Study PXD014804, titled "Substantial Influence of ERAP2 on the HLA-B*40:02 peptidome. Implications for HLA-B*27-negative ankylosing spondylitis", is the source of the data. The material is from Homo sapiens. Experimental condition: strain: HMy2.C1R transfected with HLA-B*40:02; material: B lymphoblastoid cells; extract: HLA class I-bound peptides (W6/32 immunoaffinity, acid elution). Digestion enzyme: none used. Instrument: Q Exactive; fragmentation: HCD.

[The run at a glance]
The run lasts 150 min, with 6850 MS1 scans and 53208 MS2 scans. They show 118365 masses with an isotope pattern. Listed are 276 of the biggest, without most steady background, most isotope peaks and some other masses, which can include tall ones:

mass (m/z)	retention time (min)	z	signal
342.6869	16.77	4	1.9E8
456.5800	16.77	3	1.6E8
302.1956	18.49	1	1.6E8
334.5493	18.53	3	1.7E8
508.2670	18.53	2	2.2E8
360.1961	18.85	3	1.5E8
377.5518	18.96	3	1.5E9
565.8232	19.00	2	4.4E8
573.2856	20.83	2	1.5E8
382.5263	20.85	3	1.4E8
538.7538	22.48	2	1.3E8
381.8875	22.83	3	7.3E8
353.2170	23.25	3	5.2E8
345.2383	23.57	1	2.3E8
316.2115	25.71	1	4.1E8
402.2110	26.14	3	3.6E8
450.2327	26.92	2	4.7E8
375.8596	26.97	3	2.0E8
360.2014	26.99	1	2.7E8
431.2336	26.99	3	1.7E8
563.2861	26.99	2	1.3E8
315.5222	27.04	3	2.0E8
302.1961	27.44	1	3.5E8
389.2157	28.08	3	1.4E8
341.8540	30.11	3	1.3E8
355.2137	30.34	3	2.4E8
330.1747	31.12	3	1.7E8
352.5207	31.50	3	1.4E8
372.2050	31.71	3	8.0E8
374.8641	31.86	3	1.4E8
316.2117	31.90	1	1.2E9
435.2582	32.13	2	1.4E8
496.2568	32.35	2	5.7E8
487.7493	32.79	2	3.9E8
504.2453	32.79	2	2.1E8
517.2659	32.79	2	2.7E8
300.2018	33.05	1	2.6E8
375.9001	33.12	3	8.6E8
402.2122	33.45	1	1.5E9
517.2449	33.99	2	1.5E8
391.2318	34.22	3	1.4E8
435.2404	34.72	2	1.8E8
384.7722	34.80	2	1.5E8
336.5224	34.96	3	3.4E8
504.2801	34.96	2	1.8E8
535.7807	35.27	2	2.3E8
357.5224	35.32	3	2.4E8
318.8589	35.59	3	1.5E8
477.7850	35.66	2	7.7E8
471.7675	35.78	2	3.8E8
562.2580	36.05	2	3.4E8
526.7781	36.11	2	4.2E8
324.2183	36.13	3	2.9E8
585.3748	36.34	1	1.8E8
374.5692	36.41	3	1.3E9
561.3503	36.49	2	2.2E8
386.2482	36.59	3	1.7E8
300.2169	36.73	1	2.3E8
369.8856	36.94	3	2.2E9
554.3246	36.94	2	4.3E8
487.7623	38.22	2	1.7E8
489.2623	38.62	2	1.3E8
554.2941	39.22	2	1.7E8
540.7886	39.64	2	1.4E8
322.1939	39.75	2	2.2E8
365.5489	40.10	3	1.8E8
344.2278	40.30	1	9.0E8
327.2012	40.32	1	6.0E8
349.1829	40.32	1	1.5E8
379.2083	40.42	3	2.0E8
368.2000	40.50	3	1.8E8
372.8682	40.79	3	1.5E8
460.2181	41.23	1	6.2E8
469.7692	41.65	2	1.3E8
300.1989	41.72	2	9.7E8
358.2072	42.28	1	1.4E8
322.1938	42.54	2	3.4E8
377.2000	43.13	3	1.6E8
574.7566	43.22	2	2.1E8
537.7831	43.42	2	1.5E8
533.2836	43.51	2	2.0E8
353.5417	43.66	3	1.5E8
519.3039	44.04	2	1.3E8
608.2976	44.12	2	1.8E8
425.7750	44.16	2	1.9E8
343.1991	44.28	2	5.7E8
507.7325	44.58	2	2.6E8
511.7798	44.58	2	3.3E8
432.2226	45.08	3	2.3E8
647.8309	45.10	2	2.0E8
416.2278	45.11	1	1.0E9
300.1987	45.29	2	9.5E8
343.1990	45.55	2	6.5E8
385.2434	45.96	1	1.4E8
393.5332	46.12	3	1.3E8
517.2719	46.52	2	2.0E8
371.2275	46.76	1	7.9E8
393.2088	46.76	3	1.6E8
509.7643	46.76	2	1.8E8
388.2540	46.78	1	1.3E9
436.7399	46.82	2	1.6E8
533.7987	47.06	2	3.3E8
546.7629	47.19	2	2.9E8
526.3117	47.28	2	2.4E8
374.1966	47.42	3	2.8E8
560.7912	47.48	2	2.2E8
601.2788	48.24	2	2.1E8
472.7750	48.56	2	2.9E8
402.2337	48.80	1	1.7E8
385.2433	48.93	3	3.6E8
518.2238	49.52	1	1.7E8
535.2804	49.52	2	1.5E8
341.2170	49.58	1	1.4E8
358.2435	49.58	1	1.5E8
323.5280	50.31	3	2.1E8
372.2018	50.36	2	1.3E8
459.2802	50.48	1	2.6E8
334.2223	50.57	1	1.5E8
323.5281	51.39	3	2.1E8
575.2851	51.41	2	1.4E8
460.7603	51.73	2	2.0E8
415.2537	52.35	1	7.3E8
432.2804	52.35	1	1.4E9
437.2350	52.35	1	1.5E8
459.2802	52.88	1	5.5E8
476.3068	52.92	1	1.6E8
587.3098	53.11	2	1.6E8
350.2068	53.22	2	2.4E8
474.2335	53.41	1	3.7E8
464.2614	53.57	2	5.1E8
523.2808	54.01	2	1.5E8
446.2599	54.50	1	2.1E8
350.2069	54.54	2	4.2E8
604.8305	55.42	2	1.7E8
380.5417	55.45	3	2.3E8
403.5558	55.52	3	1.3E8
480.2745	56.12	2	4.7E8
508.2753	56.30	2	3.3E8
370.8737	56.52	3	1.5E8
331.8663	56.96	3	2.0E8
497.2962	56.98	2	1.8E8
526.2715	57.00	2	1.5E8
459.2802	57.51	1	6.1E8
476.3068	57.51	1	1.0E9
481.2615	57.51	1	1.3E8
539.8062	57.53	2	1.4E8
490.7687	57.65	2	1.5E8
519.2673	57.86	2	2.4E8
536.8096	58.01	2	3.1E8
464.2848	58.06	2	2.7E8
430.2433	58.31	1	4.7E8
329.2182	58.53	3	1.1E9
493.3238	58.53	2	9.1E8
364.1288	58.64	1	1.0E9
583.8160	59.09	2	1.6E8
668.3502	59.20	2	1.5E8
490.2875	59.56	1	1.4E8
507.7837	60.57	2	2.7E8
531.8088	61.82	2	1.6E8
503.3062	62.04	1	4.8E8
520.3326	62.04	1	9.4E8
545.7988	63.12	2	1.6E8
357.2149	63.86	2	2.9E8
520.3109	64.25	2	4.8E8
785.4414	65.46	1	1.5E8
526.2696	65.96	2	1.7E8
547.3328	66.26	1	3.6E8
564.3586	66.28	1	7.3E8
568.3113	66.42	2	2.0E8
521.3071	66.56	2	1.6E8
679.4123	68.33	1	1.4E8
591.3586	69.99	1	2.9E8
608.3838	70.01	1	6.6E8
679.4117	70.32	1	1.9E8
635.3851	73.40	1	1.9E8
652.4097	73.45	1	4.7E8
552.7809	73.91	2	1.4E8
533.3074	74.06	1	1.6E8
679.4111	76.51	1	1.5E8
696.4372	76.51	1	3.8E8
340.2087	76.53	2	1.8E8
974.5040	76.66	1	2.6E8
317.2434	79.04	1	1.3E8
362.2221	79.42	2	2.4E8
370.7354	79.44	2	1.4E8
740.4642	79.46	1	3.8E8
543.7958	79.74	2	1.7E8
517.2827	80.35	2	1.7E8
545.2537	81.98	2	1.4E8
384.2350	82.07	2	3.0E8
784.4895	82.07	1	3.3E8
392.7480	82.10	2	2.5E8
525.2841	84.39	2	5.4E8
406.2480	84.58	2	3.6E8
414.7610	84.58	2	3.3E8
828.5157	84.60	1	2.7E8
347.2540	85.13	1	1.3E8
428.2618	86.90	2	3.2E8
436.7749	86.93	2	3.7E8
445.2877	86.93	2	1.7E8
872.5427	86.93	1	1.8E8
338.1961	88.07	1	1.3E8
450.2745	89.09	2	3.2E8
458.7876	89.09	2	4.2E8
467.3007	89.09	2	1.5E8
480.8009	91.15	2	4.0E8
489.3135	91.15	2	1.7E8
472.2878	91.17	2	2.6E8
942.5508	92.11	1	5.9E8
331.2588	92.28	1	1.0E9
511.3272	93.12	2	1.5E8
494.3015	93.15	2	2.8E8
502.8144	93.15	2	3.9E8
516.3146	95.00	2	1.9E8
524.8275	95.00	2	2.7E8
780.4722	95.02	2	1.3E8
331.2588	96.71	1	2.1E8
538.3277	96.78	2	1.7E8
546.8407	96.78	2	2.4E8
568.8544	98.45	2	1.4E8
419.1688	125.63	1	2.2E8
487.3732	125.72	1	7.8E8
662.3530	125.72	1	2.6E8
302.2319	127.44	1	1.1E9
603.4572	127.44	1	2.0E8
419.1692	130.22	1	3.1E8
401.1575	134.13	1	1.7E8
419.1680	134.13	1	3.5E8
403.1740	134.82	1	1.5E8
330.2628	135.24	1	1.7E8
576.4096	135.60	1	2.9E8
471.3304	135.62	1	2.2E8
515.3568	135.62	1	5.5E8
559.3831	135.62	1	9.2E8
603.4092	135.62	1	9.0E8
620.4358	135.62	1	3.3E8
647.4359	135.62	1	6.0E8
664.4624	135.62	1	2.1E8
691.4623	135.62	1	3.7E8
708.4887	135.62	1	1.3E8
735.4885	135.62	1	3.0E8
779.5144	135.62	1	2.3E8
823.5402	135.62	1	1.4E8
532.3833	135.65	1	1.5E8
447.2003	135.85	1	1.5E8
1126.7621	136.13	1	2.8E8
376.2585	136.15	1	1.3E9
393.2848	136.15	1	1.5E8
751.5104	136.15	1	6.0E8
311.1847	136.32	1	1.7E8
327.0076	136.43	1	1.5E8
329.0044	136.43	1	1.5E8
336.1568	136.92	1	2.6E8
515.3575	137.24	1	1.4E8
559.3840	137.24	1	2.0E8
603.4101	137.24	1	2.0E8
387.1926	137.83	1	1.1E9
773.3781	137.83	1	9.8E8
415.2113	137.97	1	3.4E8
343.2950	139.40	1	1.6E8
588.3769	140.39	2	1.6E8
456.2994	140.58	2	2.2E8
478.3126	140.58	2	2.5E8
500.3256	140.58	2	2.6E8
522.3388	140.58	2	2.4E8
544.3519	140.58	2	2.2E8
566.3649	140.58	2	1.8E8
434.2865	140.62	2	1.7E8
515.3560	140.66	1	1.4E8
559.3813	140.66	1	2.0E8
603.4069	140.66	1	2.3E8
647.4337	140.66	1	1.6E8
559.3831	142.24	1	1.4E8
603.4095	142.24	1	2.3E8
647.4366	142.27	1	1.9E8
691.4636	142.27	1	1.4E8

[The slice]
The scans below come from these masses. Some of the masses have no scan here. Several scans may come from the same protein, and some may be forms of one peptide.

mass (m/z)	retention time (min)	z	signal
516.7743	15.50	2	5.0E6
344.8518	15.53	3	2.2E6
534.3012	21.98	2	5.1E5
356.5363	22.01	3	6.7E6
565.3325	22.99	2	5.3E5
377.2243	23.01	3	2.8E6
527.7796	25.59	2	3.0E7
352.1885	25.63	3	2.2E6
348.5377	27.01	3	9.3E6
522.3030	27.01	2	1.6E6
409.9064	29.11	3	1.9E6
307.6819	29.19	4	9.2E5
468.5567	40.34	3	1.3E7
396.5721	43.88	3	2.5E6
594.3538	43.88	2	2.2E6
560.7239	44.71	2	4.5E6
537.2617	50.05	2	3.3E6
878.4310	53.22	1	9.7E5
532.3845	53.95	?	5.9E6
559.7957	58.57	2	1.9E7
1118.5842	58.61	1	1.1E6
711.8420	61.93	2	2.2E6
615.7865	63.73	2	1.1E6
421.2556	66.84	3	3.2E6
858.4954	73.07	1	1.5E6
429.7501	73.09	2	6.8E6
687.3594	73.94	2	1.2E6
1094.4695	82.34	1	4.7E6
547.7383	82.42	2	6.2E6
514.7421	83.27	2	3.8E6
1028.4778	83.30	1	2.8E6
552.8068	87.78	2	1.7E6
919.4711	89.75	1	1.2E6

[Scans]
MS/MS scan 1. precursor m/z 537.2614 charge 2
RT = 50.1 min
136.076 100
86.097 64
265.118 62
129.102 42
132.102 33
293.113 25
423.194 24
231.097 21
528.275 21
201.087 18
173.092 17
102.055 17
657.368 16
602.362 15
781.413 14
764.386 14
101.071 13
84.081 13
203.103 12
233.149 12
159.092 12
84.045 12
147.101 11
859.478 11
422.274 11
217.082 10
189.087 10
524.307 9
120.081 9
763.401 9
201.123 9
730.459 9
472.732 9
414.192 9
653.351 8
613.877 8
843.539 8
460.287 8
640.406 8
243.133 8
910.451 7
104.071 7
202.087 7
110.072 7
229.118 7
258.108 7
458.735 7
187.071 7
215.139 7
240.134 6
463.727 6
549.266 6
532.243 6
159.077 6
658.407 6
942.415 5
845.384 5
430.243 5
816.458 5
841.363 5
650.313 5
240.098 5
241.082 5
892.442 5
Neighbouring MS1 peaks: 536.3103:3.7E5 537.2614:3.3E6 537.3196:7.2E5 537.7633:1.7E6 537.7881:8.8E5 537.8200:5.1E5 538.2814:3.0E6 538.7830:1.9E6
Assigned peaks:
132.10 y1 +L
233.15 y2 +T
524.31 y4 +KY
653.35 y5 +E
781.41 y6 +Q
910.45 y7 +E
293.11 b2 +YE
942.42 b7
215.14 y2-H2O
763.40 y6-H2O
764.39 y6-NH3
892.44 y7-H2O
265.12 a2
240.10 internal EQ-H2O
258.11 internal EQ
549.27 internal QEKY
84.05 immonium E-H2O
84.08 immonium K-NH3
86.10 immonium L/I
101.07 immonium Q
102.06 immonium E
136.08 immonium Y
Leading candidate: YEQEKYTL, 99%
Protein: Protein Spindly (SPDL1, Q96EA4)

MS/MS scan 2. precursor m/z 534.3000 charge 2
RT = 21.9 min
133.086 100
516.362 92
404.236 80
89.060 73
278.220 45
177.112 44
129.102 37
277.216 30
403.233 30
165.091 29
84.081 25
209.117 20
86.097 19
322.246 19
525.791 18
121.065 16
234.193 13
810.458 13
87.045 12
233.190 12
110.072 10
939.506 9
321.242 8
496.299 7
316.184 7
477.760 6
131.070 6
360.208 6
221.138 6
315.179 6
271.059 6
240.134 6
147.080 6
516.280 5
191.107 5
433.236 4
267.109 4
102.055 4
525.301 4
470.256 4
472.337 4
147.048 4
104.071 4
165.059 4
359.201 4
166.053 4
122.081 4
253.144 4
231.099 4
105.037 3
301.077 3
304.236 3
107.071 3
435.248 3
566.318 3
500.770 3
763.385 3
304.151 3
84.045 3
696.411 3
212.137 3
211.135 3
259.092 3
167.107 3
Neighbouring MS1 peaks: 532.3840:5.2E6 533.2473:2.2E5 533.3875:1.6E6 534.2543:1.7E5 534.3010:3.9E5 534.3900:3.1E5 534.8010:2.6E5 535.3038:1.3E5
Assigned peaks:
496.30 y4
696.41 y6 +SL
810.46 y7 +N
939.51 y8 +E
470.26 y8 2+
433.24 b7 2+
240.13 b2-H2O
525.30 parent-H2O 2+
525.79 parent-NH3 2+
84.05 immonium E-H2O
84.08 immonium K-NH3
86.10 immonium L/I
102.06 immonium E
110.07 immonium H
Leading candidate: KENSLHRAL, 90%
Protein: WD40 repeat-containing protein SMU1 (SMU1, Q2TAY7)

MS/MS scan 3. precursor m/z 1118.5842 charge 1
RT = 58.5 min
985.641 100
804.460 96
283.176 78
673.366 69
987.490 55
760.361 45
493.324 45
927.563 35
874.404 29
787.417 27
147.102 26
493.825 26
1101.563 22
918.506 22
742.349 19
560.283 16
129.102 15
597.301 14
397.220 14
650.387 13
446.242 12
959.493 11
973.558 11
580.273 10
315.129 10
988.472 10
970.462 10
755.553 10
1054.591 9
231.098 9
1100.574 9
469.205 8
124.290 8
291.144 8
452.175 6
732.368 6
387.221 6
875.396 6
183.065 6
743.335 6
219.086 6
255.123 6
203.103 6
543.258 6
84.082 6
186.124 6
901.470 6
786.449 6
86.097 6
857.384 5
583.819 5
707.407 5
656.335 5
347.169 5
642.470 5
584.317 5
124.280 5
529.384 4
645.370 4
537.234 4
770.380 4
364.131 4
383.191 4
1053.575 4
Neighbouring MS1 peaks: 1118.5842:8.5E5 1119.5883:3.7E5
Assigned peaks:
650.39 y5
707.41 y6 +G
804.46 y7 +P
918.51 y8 +N
315.13 b3 +AEN
469.21 b5 +PG
597.30 b6 +K
760.36 b7 +Y
874.40 b8 +N
987.49 b9 +I
901.47 y8-NH3
452.18 b5-NH3
580.27 b6-NH3
742.35 b7-H2O
743.34 b7-NH3
857.38 b8-NH3
970.46 b9-NH3
732.37 a7
959.49 a9
1100.57 parent-H2O
1101.56 parent-NH3
283.18 internal PGK
397.22 internal NPGK
446.24 internal PGKY
560.28 internal PGKYN
673.37 internal PGKYNI
84.08 immonium K-NH3
86.10 immonium L/I
Leading candidate: AENPGKYNIL, 99%
Protein: Heterogeneous nuclear ribonucleoprotein U (HNRNPU, Q00839)

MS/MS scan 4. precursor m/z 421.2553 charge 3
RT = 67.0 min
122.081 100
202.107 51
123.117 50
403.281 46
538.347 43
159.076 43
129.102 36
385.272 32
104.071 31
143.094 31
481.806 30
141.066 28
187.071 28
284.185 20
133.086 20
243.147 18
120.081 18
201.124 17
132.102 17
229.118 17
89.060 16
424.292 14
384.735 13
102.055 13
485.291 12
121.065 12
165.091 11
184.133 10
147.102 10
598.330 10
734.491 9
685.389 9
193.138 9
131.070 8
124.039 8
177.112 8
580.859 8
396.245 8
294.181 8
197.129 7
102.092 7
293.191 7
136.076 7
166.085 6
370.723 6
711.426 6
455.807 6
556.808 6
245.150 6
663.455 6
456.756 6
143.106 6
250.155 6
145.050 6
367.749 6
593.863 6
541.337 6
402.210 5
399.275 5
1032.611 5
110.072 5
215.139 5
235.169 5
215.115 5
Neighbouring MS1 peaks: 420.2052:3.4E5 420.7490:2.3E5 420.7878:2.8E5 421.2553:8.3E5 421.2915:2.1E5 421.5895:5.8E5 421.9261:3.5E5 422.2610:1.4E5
Assigned peaks:
166.09 y1 +F
294.18 y2 +K
663.46 y5 +KLK
734.49 y6 +A
367.75 y6 2+
424.29 y7 2+ +L
481.81 y8 2+ +D
538.35 y9 2+ +I
187.07 b2 +GE
593.86 y10-H2O 2+
159.08 a2
102.06 immonium E
120.08 immonium F
Leading candidate: GEIDLAKLKKF, 99%
Protein: DNA replication licensing factor MCM5 (MCM5, P33992)

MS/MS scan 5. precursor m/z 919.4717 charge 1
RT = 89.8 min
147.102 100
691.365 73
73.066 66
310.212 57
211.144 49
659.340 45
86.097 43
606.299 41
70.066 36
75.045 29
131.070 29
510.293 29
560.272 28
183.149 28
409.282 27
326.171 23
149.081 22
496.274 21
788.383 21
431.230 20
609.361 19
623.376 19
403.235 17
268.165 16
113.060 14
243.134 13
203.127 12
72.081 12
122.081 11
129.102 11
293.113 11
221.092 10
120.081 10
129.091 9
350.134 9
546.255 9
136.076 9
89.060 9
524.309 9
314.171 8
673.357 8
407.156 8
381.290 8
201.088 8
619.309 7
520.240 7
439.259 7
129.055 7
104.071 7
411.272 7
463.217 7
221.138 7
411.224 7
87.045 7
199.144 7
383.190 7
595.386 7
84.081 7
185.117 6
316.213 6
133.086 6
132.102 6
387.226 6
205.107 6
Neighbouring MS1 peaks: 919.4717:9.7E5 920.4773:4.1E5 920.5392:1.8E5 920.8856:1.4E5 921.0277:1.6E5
Assigned peaks:
132.10 y1 +I
691.37 y6
326.17 b3 +LDP
439.26 b4 +L
496.27 b5 +G
659.34 b6 +Y
788.38 b7 +E
243.13 y2-H2O
463.22 y4-H2O
673.36 y6-H2O
268.17 internal PLG
350.13 internal GYE
383.19 internal DPLG
431.23 internal PLGY
560.27 internal PLGYE
70.07 immonium P
86.10 immonium L/I
136.08 immonium Y
Leading candidate: LDPLGYEI, 90%
Protein: Nuclear pore complex protein Nup107 (NUP107, P57740)

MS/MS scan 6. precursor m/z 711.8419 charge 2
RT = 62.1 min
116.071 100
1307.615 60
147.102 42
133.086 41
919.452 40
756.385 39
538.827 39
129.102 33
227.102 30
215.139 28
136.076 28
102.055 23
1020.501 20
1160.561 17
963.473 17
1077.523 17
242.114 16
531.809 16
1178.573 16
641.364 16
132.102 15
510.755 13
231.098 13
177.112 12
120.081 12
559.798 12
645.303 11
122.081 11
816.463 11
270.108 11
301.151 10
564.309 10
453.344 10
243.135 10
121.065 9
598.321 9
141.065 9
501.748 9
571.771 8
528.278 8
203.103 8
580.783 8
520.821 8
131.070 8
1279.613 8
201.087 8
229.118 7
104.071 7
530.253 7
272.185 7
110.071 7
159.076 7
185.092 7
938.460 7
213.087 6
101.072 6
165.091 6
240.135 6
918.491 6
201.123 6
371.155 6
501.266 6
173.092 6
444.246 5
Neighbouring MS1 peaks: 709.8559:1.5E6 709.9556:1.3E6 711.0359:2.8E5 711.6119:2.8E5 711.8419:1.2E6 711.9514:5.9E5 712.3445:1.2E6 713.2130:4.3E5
Assigned peaks:
116.07 y1 +P
528.28 b4
641.36 b5 +I
756.39 b6 +D
919.45 b7 +Y
1020.50 b8 +T
510.76 b8 2+
1077.52 b9 +G
1178.57 b10 +T
1307.62 b11 +E
227.10 y2-H2O
501.75 b8-H2O 2+
1160.56 b10-H2O
580.78 b10-H2O 2+
645.30 b11-H2O 2+
1279.61 a11
141.07 internal TG-H2O
159.08 internal TG
201.12 internal ID-CO
203.10 internal TE-CO
213.09 internal TE-H2O
215.14 internal EI-CO
229.12 internal ID
231.10 internal TE
243.14 internal EI
102.06 immonium E
136.08 immonium Y
Leading candidate: REIEIDYTGTEP, 99%
Protein: Cell cycle control protein 50A (TMEM30A, Q9NV96)

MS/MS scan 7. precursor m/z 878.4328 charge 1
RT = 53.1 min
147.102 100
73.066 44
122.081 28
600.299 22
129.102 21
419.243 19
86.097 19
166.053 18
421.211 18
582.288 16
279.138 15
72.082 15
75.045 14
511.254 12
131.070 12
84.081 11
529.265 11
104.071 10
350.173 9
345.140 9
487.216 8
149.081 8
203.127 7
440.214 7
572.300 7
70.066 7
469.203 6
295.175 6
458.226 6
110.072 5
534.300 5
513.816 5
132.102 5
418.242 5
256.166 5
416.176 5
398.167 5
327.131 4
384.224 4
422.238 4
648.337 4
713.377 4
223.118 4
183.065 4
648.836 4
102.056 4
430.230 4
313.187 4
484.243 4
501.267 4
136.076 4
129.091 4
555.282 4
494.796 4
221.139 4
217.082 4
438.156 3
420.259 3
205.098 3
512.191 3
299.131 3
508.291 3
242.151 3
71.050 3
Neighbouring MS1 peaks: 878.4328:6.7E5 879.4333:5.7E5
Assigned peaks:
166.05 y1 +M(ox)
279.14 y2 +I
350.17 y3 +A
421.21 y4 +A
534.30 y5 +I
217.08 b2 +SE
345.14 b4 +GA
458.23 b5 +I
529.27 b6 +A
600.30 b7 +A
713.38 b8 +I
327.13 b4-H2O
440.21 b5-H2O
511.25 b6-H2O
582.29 b7-H2O
430.23 a5
501.27 a6
572.30 a7
242.15 internal GAI
256.17 internal AIA
313.19 internal GAIA
86.10 immonium L/I
102.06 immonium E
Leading candidate: SEGAIAAIM(ox), 99%
Protein: Replication protein A 70 kDa DNA-binding subunit (RPA1, P27694)

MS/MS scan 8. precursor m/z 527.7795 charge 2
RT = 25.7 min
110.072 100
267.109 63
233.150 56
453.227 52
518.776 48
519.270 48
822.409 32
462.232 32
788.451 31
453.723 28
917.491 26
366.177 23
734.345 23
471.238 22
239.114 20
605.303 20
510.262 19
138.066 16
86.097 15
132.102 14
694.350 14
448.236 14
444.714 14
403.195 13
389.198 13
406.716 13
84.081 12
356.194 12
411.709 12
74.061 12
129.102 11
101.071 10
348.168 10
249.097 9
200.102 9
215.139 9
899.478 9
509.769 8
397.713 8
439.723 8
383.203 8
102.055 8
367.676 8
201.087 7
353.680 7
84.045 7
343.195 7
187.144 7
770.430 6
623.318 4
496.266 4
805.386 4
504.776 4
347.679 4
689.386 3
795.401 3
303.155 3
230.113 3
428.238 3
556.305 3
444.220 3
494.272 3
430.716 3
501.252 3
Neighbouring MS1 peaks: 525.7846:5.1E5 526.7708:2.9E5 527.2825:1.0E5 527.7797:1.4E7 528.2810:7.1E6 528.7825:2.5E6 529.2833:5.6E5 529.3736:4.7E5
Assigned peaks:
132.10 y1 +L
233.15 y2 +T
689.39 y6
788.45 y7 +V
917.49 y8 +E
267.11 b2 +HE
366.18 b3 +V
494.27 b4 +K
623.32 b5 +E
694.35 b6 +A
347.68 b6 2+
822.41 b7 +Q
411.71 b7 2+
462.23 b8 2+ +T
215.14 y2-H2O
343.20 y3-H2O
899.48 y8-H2O
249.10 b2-H2O
348.17 b3-H2O
605.30 b5-H2O
303.16 b5-H2O 2+
805.39 b7-NH3
403.20 b7-NH3 2+
453.23 b8-H2O 2+
453.72 b8-NH3 2+
239.11 a2
518.78 parent-H2O 2+
519.27 parent-NH3 2+
200.10 internal AQ
201.09 internal EA
230.11 internal QT
74.06 immonium T
84.05 immonium E-H2O
84.08 immonium K-NH3
86.10 immonium L/I
101.07 immonium Q
102.06 immonium E
110.07 immonium H
Leading candidate: HEVKEAQTL, 99%
Protein: Microtubule-actin cross-linking factor 1, isoforms 1/2/3/4/5 (MACF1, Q9UPN3)

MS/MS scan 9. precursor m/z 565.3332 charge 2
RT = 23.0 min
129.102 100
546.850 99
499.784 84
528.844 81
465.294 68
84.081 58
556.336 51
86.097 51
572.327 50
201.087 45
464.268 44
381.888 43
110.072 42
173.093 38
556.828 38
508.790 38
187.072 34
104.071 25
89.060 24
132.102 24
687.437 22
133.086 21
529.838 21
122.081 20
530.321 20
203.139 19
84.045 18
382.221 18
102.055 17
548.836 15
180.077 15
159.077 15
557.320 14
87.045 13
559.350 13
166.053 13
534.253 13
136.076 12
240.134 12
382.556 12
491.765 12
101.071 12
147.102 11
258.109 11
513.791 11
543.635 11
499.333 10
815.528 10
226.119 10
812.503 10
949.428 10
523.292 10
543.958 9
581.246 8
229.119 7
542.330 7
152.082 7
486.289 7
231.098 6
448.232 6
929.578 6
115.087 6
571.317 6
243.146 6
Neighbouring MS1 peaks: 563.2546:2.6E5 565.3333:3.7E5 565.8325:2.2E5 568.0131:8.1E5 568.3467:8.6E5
Assigned peaks:
132.10 y1 +L
203.14 y2 +A
559.35 y5 +KID
687.44 y6 +K
815.53 y7 +K
929.58 y8 +N
465.29 y8 2+
201.09 b2 +AE
571.32 b5 +NKK
812.50 b7 +KI
464.27 b8 2+ +D
499.78 b9 2+ +A
173.09 a2
556.34 parent-H2O 2+
556.83 parent-NH3 2+
499.33 internal NKKK
84.05 immonium E-H2O
84.08 immonium K-NH3
86.10 immonium L/I
102.06 immonium E
Leading candidate: AENKKKIDAL, 99%
Protein: Microtubule-actin cross-linking factor 1, isoforms 1/2/3/4/5 (MACF1, Q9UPN3)

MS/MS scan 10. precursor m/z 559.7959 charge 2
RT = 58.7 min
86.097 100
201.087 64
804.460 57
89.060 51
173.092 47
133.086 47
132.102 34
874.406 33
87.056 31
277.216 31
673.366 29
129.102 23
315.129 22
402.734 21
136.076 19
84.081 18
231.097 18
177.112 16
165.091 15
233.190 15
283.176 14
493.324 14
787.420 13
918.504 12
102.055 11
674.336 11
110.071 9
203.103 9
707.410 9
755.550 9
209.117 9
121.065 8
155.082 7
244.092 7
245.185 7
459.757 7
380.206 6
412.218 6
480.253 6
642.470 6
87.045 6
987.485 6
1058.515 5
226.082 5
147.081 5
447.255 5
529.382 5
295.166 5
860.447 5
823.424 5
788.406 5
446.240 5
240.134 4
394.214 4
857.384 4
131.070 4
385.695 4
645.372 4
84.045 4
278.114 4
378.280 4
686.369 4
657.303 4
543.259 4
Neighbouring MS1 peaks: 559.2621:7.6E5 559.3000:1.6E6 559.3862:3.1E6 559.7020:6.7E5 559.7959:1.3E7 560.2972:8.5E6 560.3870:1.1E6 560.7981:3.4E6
Same neutral mass as scan 3, in a different charge state and at about the same time. Recurring here: that scan's b3, b8, b9, y6, y7 and y8.
Assigned peaks:
132.10 y1 +L
245.19 y2 +I
707.41 y6
804.46 y7 +P
402.73 y7 2+
918.50 y8 +N
459.76 y8 2+
201.09 b2 +AE
315.13 b3 +N
874.41 b8
987.49 b9 +I
857.38 b8-NH3
173.09 a2
155.08 internal PG
226.08 internal EN-H2O
244.09 internal EN
278.11 internal YN
283.18 internal PGK
446.24 internal PGKY
673.37 internal PGKYNI
84.05 immonium E-H2O
84.08 immonium K-NH3
86.10 immonium L/I
87.06 immonium N
102.06 immonium E
136.08 immonium Y
Leading candidate: AENPGKYNIL, 99%
Protein: Heterogeneous nuclear ribonucleoprotein U (HNRNPU, Q00839)

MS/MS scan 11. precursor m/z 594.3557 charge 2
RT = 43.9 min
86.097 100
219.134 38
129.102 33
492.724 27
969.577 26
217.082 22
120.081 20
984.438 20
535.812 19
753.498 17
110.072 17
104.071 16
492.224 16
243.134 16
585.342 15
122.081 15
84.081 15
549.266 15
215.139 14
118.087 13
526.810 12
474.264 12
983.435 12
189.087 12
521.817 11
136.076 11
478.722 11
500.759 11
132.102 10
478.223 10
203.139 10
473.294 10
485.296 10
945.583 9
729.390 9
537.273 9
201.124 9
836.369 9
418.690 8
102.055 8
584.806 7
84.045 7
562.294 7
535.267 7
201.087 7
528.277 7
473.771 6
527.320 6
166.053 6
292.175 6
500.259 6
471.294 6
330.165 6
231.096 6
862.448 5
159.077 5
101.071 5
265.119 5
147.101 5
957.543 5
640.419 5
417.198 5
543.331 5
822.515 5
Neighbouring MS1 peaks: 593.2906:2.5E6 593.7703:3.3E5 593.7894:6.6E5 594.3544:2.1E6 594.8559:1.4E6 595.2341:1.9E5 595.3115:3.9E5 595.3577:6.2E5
Assigned peaks:
118.09 y1 +V
219.13 y2 +T
945.58 y8
473.29 y8 2+
243.13 b2 +IE
527.32 b4 +KR
640.42 b5 +I
753.50 b6 +I
969.58 b8 +SE
485.30 b8 2+
535.81 b9 2+ +T
201.12 y2-H2O
330.17 y3-H2O
417.20 y4-H2O
822.52 b7-H2O
526.81 b9-H2O 2+
215.14 a2
585.34 parent-H2O 2+
189.09 internal SE-CO
217.08 internal SE
231.10 internal ET
84.05 immonium E-H2O
84.08 immonium K-NH3
86.10 immonium L/I
102.06 immonium E
Leading candidate: IEKRIISETV, 99%
Protein: Microtubule-actin cross-linking factor 1, isoforms 1/2/3/4/5 (MACF1, Q9UPN3)

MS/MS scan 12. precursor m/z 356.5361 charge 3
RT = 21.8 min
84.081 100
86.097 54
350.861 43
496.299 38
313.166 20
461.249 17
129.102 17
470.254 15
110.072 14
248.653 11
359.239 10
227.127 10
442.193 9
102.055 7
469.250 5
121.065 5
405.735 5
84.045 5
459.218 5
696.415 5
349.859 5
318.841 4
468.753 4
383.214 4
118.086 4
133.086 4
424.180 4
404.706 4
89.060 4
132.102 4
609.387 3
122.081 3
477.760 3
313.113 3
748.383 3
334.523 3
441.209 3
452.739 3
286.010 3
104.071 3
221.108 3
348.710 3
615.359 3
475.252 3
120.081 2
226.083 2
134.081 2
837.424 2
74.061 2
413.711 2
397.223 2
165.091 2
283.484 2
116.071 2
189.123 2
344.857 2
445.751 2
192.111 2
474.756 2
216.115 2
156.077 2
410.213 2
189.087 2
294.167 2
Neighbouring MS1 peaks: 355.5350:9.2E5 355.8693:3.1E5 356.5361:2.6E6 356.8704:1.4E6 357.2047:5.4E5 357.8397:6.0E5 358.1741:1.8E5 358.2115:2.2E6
Same neutral mass as scan 2, at another charge and at about the same time. The peaks in common include that scan's y4, y6 and y8 2+.
Assigned peaks:
132.10 y1 +L
359.24 y3 +RA
496.30 y4 +H
248.65 y4 2+
609.39 y5 +L
696.42 y6 +S
348.71 y6 2+
405.74 y7 2+ +N
470.25 y8 2+ +E
459.22 b4
468.75 b8 2+
397.22 y7-NH3 2+
461.25 y8-H2O 2+
121.07 b2-NH3 2+
441.21 b4-H2O
442.19 b4-NH3
221.11 b4-H2O 2+
350.86 parent-NH3 3+
294.17 internal HR
84.05 immonium E-H2O
84.08 immonium K-NH3
86.10 immonium L/I
102.06 immonium E
110.07 immonium H
Leading candidate: KENSLHRAL, 99%
Protein: WD40 repeat-containing protein SMU1 (SMU1, Q2TAY7)

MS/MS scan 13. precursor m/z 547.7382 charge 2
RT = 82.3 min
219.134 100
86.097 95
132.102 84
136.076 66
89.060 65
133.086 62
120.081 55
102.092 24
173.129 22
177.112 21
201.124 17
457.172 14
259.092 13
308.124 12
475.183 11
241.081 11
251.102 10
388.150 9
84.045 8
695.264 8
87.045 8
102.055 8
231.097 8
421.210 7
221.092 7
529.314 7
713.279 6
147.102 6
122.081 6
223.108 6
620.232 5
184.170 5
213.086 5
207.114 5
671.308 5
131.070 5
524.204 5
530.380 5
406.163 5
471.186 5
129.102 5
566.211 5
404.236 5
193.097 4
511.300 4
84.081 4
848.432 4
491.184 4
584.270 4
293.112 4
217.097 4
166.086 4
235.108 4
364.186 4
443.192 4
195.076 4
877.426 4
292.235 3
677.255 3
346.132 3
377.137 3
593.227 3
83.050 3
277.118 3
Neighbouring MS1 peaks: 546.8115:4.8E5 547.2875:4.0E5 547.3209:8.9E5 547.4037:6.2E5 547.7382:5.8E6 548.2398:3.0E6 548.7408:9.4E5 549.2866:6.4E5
Assigned peaks:
132.10 y1 +L
219.13 y2 +S
259.09 b2 +EE
406.16 b3 +F
713.28 b6 +SYG
201.12 y2-H2O
364.19 y3-H2O
421.21 y4-H2O
584.27 y5-H2O
671.31 y6-H2O
241.08 b2-H2O
388.15 b3-H2O
475.18 b4-H2O
695.26 b6-H2O
102.06 a1
231.10 a2
193.10 internal YG-CO
207.11 internal FS-CO
217.10 internal FS-H2O
221.09 internal YG
223.11 internal SY-CO
235.11 internal FS
251.10 internal SY
277.12 internal EF
308.12 internal SYG
471.19 internal SYGY
84.05 immonium E-H2O
86.10 immonium L/I
120.08 immonium F
136.08 immonium Y
Leading candidate: EEFSYGYSL, 99%
Protein: Heterogeneous nuclear ribonucleoprotein U (HNRNPU, Q00839)

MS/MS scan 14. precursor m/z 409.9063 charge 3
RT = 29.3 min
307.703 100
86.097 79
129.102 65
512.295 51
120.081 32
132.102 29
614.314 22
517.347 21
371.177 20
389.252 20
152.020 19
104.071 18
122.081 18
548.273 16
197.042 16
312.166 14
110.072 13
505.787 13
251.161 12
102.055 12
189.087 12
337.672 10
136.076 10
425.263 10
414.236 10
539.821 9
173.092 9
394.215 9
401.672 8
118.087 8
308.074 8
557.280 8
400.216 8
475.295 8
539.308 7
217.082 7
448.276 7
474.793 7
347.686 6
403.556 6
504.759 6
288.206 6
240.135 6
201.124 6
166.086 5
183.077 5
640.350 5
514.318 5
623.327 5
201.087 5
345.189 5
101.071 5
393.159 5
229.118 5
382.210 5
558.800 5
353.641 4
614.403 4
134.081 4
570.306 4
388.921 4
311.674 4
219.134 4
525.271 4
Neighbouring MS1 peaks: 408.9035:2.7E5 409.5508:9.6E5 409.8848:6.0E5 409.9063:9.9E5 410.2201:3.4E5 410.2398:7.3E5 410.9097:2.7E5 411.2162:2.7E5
Assigned peaks:
132.10 y1 +L
288.21 y2 +R
389.25 y3 +T
517.35 y4 +K
614.40 y5 +P
307.70 y5 2+
514.32 y9 2+
201.09 b2 +AE
400.22 b4 +KA
614.31 b6 +VD
183.08 b2-H2O
382.21 b4-H2O
173.09 a2
414.24 internal KAVD
86.10 immonium L/I
102.06 immonium E
Leading candidate: AEKAVDPKTRL, 99%
Protein: Serine/threonine-protein kinase RIO3 (RIOK3, O14730)

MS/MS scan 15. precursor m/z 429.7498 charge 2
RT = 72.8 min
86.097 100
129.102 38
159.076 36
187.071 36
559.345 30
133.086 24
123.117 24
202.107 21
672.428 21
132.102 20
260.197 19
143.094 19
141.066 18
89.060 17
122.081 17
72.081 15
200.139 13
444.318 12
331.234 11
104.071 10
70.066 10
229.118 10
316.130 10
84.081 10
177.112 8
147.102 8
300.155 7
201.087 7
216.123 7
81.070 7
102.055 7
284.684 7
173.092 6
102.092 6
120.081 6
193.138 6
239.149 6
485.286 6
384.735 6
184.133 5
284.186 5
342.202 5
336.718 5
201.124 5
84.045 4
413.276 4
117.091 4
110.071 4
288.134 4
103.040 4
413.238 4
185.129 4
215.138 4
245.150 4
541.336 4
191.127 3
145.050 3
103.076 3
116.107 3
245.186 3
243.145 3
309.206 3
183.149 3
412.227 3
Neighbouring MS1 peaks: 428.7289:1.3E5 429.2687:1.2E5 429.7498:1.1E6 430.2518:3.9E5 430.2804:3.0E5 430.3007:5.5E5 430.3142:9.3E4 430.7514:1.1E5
Against scan 4, the neutral mass is about 403.26 Da lighter. Shared peaks include scan 4's b2. Moved by the same mass, divided by the ion's charge: scan 4's y5 to 260.20 (y2 here), y6 to 331.23 (y3 here), y9 2+ to 336.72 (y6 2+ here).
Assigned peaks:
132.10 y1 +L
260.20 y2 +K
331.23 y3 +A
444.32 y4 +L
559.35 y5 +D
672.43 y6 +I
336.72 y6 2+
187.07 b2 +GE
300.16 b3 +I
541.34 y5-H2O
159.08 a2
185.13 internal LA
200.14 internal AK
201.12 internal ID-CO
229.12 internal ID
342.20 internal IDL
413.24 internal IDLA
84.05 immonium E-H2O
84.08 immonium K-NH3
86.10 immonium L/I
102.06 immonium E
Leading candidate: GEIDLAKL, 99%
Protein: DNA replication licensing factor MCM5 (MCM5, P33992)

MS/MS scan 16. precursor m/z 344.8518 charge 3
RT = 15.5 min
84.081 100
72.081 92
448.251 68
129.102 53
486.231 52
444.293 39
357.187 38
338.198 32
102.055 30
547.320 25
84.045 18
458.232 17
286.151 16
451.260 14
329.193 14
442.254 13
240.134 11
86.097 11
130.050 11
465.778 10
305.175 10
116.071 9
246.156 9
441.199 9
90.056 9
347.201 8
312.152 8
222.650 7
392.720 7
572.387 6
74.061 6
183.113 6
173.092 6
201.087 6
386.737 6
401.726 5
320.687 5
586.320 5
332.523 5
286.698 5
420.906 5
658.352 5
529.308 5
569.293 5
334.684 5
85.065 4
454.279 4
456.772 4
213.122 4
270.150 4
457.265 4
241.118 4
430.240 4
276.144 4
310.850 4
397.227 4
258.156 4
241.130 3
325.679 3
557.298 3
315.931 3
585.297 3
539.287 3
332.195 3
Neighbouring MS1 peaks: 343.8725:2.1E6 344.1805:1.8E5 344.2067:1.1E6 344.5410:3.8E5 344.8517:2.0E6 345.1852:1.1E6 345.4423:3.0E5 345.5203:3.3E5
Assigned peaks:
90.06 y1 +A
347.20 y3 +RT
448.25 y4 +T
547.32 y5 +V
286.15 b2 +RE
357.19 b3 +A
486.23 b4 +E
585.30 b5 +V
173.09 y2-H2O
430.24 y4-H2O
529.31 y5-H2O
658.35 y6-H2O
258.16 a2
329.19 a3
72.08 immonium V
74.06 immonium T
84.05 immonium E-H2O
102.06 immonium E
Leading candidate: REAEVTRTA, 99%
Protein: Nuclear pore complex protein Nup107 (NUP107, P57740)

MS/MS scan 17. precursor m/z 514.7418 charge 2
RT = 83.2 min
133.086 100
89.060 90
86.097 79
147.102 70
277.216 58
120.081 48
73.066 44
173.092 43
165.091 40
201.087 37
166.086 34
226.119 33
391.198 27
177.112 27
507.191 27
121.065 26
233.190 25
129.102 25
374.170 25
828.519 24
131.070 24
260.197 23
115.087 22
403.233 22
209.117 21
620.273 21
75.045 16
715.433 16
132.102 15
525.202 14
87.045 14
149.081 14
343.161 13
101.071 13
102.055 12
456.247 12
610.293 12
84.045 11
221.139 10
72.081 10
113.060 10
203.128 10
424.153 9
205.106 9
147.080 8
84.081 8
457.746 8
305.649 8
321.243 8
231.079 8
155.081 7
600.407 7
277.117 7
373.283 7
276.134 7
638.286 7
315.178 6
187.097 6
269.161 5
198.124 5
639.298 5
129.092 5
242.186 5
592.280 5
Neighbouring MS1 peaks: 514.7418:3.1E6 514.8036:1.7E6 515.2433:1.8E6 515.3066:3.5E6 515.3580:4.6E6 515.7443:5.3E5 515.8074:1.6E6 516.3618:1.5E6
Assigned peaks:
166.09 y1 +F
391.20 y3 +PQ
277.12 b2 +FE
424.15 b3 +M(ox)
525.20 b4 +T
638.29 b5 +I
276.13 y2-H2O
374.17 y3-NH3
507.19 b4-H2O
620.27 b5-H2O
610.29 a5
84.05 immonium E-H2O
86.10 immonium L/I
101.07 immonium Q
102.06 immonium E
120.08 immonium F
Leading candidate: FEM(ox)TIPQF, 98%
Protein: COMM domain-containing protein 6 (COMMD6, Q7Z4G1)

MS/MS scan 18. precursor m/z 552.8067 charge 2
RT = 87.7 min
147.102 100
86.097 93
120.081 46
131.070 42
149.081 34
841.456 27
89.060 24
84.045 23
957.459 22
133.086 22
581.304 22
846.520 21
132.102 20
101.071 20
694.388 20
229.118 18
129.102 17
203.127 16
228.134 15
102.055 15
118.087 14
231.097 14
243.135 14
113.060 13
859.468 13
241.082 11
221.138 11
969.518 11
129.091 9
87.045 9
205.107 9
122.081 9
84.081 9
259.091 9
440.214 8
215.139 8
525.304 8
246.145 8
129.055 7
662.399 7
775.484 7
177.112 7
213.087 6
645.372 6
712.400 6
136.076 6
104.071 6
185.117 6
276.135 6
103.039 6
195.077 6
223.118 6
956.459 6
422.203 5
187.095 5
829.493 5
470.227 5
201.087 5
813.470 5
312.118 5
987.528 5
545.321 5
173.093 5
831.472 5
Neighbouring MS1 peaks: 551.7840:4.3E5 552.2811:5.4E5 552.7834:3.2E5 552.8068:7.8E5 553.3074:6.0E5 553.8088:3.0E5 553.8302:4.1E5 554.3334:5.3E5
Assigned peaks:
118.09 y1 +V
246.15 y2 +Q
662.40 y5 +RLF
775.48 y6 +L
846.52 y7 +A
259.09 b2 +EE
712.40 b6
859.47 b7 +F
987.53 b8 +Q
228.13 y2-H2O
229.12 y2-NH3
645.37 y5-NH3
829.49 y7-NH3
241.08 b2-H2O
312.12 b3-H2O
581.30 b5-H2O
694.39 b6-H2O
841.46 b7-H2O
969.52 b8-H2O
102.06 a1
231.10 a2
831.47 a7
173.09 internal EA-CO
201.09 internal EA
276.14 internal FQ
545.32 internal RLFQ
84.05 immonium E-H2O
86.10 immonium L/I
101.07 immonium Q
120.08 immonium F
Leading candidate: EEALRLFQV, 99%
Protein: DNA replication licensing factor MCM5 (MCM5, P33992)

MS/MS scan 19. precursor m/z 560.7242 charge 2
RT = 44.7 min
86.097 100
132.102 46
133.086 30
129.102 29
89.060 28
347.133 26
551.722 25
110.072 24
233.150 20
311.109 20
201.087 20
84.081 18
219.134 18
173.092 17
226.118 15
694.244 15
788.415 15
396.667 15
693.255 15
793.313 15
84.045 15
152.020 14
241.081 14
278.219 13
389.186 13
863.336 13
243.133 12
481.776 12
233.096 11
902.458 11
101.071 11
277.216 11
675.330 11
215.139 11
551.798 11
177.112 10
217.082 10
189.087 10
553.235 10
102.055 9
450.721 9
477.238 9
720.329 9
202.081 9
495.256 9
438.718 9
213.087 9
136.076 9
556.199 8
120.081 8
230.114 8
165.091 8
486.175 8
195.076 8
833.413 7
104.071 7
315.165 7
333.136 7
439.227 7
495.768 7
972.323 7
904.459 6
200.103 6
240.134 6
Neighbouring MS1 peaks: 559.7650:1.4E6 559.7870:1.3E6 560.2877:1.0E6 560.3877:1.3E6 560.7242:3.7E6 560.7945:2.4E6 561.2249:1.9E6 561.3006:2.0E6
Assigned peaks: none made
Leading candidate: no peptide assigned

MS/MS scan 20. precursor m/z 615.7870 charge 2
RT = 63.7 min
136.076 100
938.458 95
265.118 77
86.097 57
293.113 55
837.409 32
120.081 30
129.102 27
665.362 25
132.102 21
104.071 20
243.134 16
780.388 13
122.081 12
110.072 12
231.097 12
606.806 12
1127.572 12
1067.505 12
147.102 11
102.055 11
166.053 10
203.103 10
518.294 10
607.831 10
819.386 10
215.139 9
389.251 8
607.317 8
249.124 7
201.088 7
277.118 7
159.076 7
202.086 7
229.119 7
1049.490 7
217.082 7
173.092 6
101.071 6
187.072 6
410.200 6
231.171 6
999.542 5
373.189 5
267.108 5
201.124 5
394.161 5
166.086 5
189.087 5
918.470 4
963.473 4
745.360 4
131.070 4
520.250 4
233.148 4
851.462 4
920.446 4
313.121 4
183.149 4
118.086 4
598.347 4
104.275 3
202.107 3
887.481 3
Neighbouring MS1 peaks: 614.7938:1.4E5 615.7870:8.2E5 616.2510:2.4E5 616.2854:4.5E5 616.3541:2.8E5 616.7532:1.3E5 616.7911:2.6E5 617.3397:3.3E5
Assigned peaks:
132.10 y1 +L
233.15 y2 +T
389.25 y3 +R
518.29 y4 +E
665.36 y5 +F
780.39 y6 +D
837.41 y7 +G
938.46 y8 +T
1067.51 y9 +E
293.11 b2 +YE
394.16 b3 +T
215.14 y2-H2O
410.20 y7-H2O 2+
920.45 y8-H2O
1049.49 y9-H2O
265.12 a2
159.08 internal TG
203.10 internal ET-CO
231.10 internal ET
249.12 internal FE-CO
277.12 internal FE
86.10 immonium L/I
102.06 immonium E
120.08 immonium F
136.08 immonium Y
Leading candidate: YETGDFERTL, 99%
Protein: Platelet-activating factor acetylhydrolase IB subunit beta (PAFAH1B1, P43034)

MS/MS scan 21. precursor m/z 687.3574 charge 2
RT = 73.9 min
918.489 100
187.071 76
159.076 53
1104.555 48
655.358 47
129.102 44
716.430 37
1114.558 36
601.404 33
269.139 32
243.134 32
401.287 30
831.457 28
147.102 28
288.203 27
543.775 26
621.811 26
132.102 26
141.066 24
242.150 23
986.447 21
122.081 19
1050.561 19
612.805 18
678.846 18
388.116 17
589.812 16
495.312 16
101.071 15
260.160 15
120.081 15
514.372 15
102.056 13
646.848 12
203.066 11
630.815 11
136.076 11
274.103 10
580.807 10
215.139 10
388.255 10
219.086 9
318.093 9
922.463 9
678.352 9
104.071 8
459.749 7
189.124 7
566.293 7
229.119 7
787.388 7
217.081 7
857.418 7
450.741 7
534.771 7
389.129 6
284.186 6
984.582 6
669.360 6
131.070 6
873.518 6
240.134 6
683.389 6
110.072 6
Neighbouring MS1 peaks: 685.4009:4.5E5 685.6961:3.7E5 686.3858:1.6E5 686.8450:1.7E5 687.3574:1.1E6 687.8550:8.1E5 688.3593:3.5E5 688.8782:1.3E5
Assigned peaks:
132.10 y1 +L
260.16 y2 +Q
388.26 y3 +K
873.52 y7
388.12 b3 +(pyro)-QEM(ox)
857.42 b7
1114.56 b9 +EK
621.81 b10 2+ +Q
242.15 y2-H2O
243.13 y2-NH3
922.46 b8-CH4SO
1050.56 b9-CH4SO
612.81 b10-H2O 2+
655.36 parent-CH4SO 2+
678.35 parent-H2O 2+
678.85 parent-NH3 2+
101.07 immonium Q
102.06 immonium E
Leading candidate: (pyro)-QEM(ox)LSRIEKQL, 99%
Protein: DNA replication licensing factor MCM5 (MCM5, P33992)

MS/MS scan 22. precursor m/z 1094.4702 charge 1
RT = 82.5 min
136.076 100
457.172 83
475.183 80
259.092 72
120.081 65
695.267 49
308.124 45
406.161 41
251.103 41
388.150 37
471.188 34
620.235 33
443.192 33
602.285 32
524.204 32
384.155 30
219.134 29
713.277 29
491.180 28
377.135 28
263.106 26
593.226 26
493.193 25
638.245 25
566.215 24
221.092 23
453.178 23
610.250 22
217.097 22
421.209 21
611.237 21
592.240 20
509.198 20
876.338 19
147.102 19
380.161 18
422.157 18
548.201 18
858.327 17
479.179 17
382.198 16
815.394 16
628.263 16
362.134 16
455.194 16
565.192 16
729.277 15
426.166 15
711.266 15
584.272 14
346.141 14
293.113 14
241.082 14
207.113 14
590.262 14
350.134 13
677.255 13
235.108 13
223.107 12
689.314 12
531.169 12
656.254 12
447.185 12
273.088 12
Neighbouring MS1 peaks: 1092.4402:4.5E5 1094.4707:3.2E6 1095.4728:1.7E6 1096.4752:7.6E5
Same neutral mass as scan 13, in a different charge state and at about the same time. The peaks in common include scan 13's b2, b3, b6 and y2.
Assigned peaks:
219.13 y2 +SL
382.20 y3 +Y
602.29 y5 +YG
689.31 y6 +S
259.09 b2 +EE
406.16 b3 +F
493.19 b4 +S
656.25 b5 +Y
713.28 b6 +G
876.34 b7 +Y
421.21 y4-H2O
584.27 y5-H2O
475.18 b4-H2O
638.25 b5-H2O
695.27 b6-H2O
858.33 b7-H2O
628.26 a5
308.12 internal SYG
384.16 internal YGY
455.19 internal FSYG
471.19 internal SYGY
120.08 immonium F
136.08 immonium Y
Leading candidate: EEFSYGYSL, 99%
Protein: Heterogeneous nuclear ribonucleoprotein U (HNRNPU, Q00839)

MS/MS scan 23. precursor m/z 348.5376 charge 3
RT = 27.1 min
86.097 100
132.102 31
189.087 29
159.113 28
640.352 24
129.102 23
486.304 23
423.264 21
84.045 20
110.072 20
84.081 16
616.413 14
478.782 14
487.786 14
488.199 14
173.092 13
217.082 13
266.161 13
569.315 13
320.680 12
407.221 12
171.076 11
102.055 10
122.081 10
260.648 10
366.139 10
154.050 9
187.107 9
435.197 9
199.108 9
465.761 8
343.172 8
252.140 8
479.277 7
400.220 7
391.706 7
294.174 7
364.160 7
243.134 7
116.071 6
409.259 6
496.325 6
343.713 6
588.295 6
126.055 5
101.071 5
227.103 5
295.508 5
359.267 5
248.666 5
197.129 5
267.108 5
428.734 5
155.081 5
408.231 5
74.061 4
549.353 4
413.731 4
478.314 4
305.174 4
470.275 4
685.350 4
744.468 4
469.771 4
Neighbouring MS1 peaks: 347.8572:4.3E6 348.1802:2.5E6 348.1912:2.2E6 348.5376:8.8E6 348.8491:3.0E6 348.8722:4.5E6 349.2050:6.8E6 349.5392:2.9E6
Assigned peaks:
132.10 y1 +L
359.27 y3 +KV
496.33 y4 +H
248.67 y4 2+
409.26 y7 2+ +HAI
227.10 b2 +PE
364.16 b3 +H
435.20 b4 +A
685.35 b6 +IH
343.17 b6 2+
407.22 b7 2+ +K
478.31 y4-H2O
199.11 a2
84.05 immonium E-H2O
84.08 immonium K-NH3
86.10 immonium L/I
102.06 immonium E
110.07 immonium H
Leading candidate: PEHAIHKVL, 99%
Protein: DNA replication licensing factor MCM5 (MCM5, P33992)

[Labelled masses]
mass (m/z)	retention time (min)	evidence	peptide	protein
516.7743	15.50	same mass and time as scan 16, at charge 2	REAEVTRTA	NUP107
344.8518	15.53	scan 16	REAEVTRTA	NUP107
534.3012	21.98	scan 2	KENSLHRAL	SMU1
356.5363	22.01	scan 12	KENSLHRAL	SMU1
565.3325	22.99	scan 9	AENKKKIDAL	MACF1
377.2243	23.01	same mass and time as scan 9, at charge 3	AENKKKIDAL	MACF1
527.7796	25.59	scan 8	HEVKEAQTL	MACF1
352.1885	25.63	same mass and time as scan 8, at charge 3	HEVKEAQTL	MACF1
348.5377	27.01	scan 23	PEHAIHKVL	MCM5
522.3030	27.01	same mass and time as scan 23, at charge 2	PEHAIHKVL	MCM5
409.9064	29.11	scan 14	AEKAVDPKTRL	RIOK3
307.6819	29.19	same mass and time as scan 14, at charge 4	AEKAVDPKTRL	RIOK3
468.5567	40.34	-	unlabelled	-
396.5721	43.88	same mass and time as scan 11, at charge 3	IEKRIISETV	MACF1
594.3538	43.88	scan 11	IEKRIISETV	MACF1
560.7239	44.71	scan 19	unlabelled	-
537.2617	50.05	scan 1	YEQEKYTL	SPDL1
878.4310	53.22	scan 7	SEGAIAAIM(ox)	RPA1
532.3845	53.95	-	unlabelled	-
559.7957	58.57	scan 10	AENPGKYNIL	HNRNPU
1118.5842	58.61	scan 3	AENPGKYNIL	HNRNPU
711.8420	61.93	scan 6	REIEIDYTGTEP	TMEM30A
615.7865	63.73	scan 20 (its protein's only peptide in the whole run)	YETGDFERTL	PAFAH1B1 (rests on one peptide)
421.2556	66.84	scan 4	GEIDLAKLKKF	MCM5
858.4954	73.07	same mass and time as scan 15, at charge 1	GEIDLAKL	MCM5
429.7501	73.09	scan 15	GEIDLAKL	MCM5
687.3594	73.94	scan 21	(pyro)-QEM(ox)LSRIEKQL	MCM5
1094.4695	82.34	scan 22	EEFSYGYSL	HNRNPU
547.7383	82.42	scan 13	EEFSYGYSL	HNRNPU
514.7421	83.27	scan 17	FEM(ox)TIPQF	COMMD6
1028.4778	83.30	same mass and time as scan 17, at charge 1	FEM(ox)TIPQF	COMMD6
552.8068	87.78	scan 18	EEALRLFQV	MCM5
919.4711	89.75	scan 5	LDPLGYEI	NUP107

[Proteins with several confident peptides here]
- Scans 3, 10, 13 and 22: 2 peptides of Heterogeneous nuclear ribonucleoprotein U (HNRNPU, Q00839). These scans cover residues 375-383 and 519-528 of its 825 residues.
- Scans 4, 15, 18, 21 and 23: 5 peptides of DNA replication licensing factor MCM5 (MCM5, P33992). These scans cover residues 552-562, 638-646, 669-679 and 704-712 of its 734 residues.
- Scans 5 and 16: 2 peptides of Nuclear pore complex protein Nup107 (NUP107, P57740). These scans cover residues 15-23 and 916-923 of its 925 residues.
- Scans 8, 9 and 11: 3 peptides of Microtubule-actin cross-linking factor 1, isoforms 1/2/3/4/5 (MACF1, Q9UPN3). These scans cover residues 1643-1652, 3746-3755 and 4743-4751 of its 7388 residues.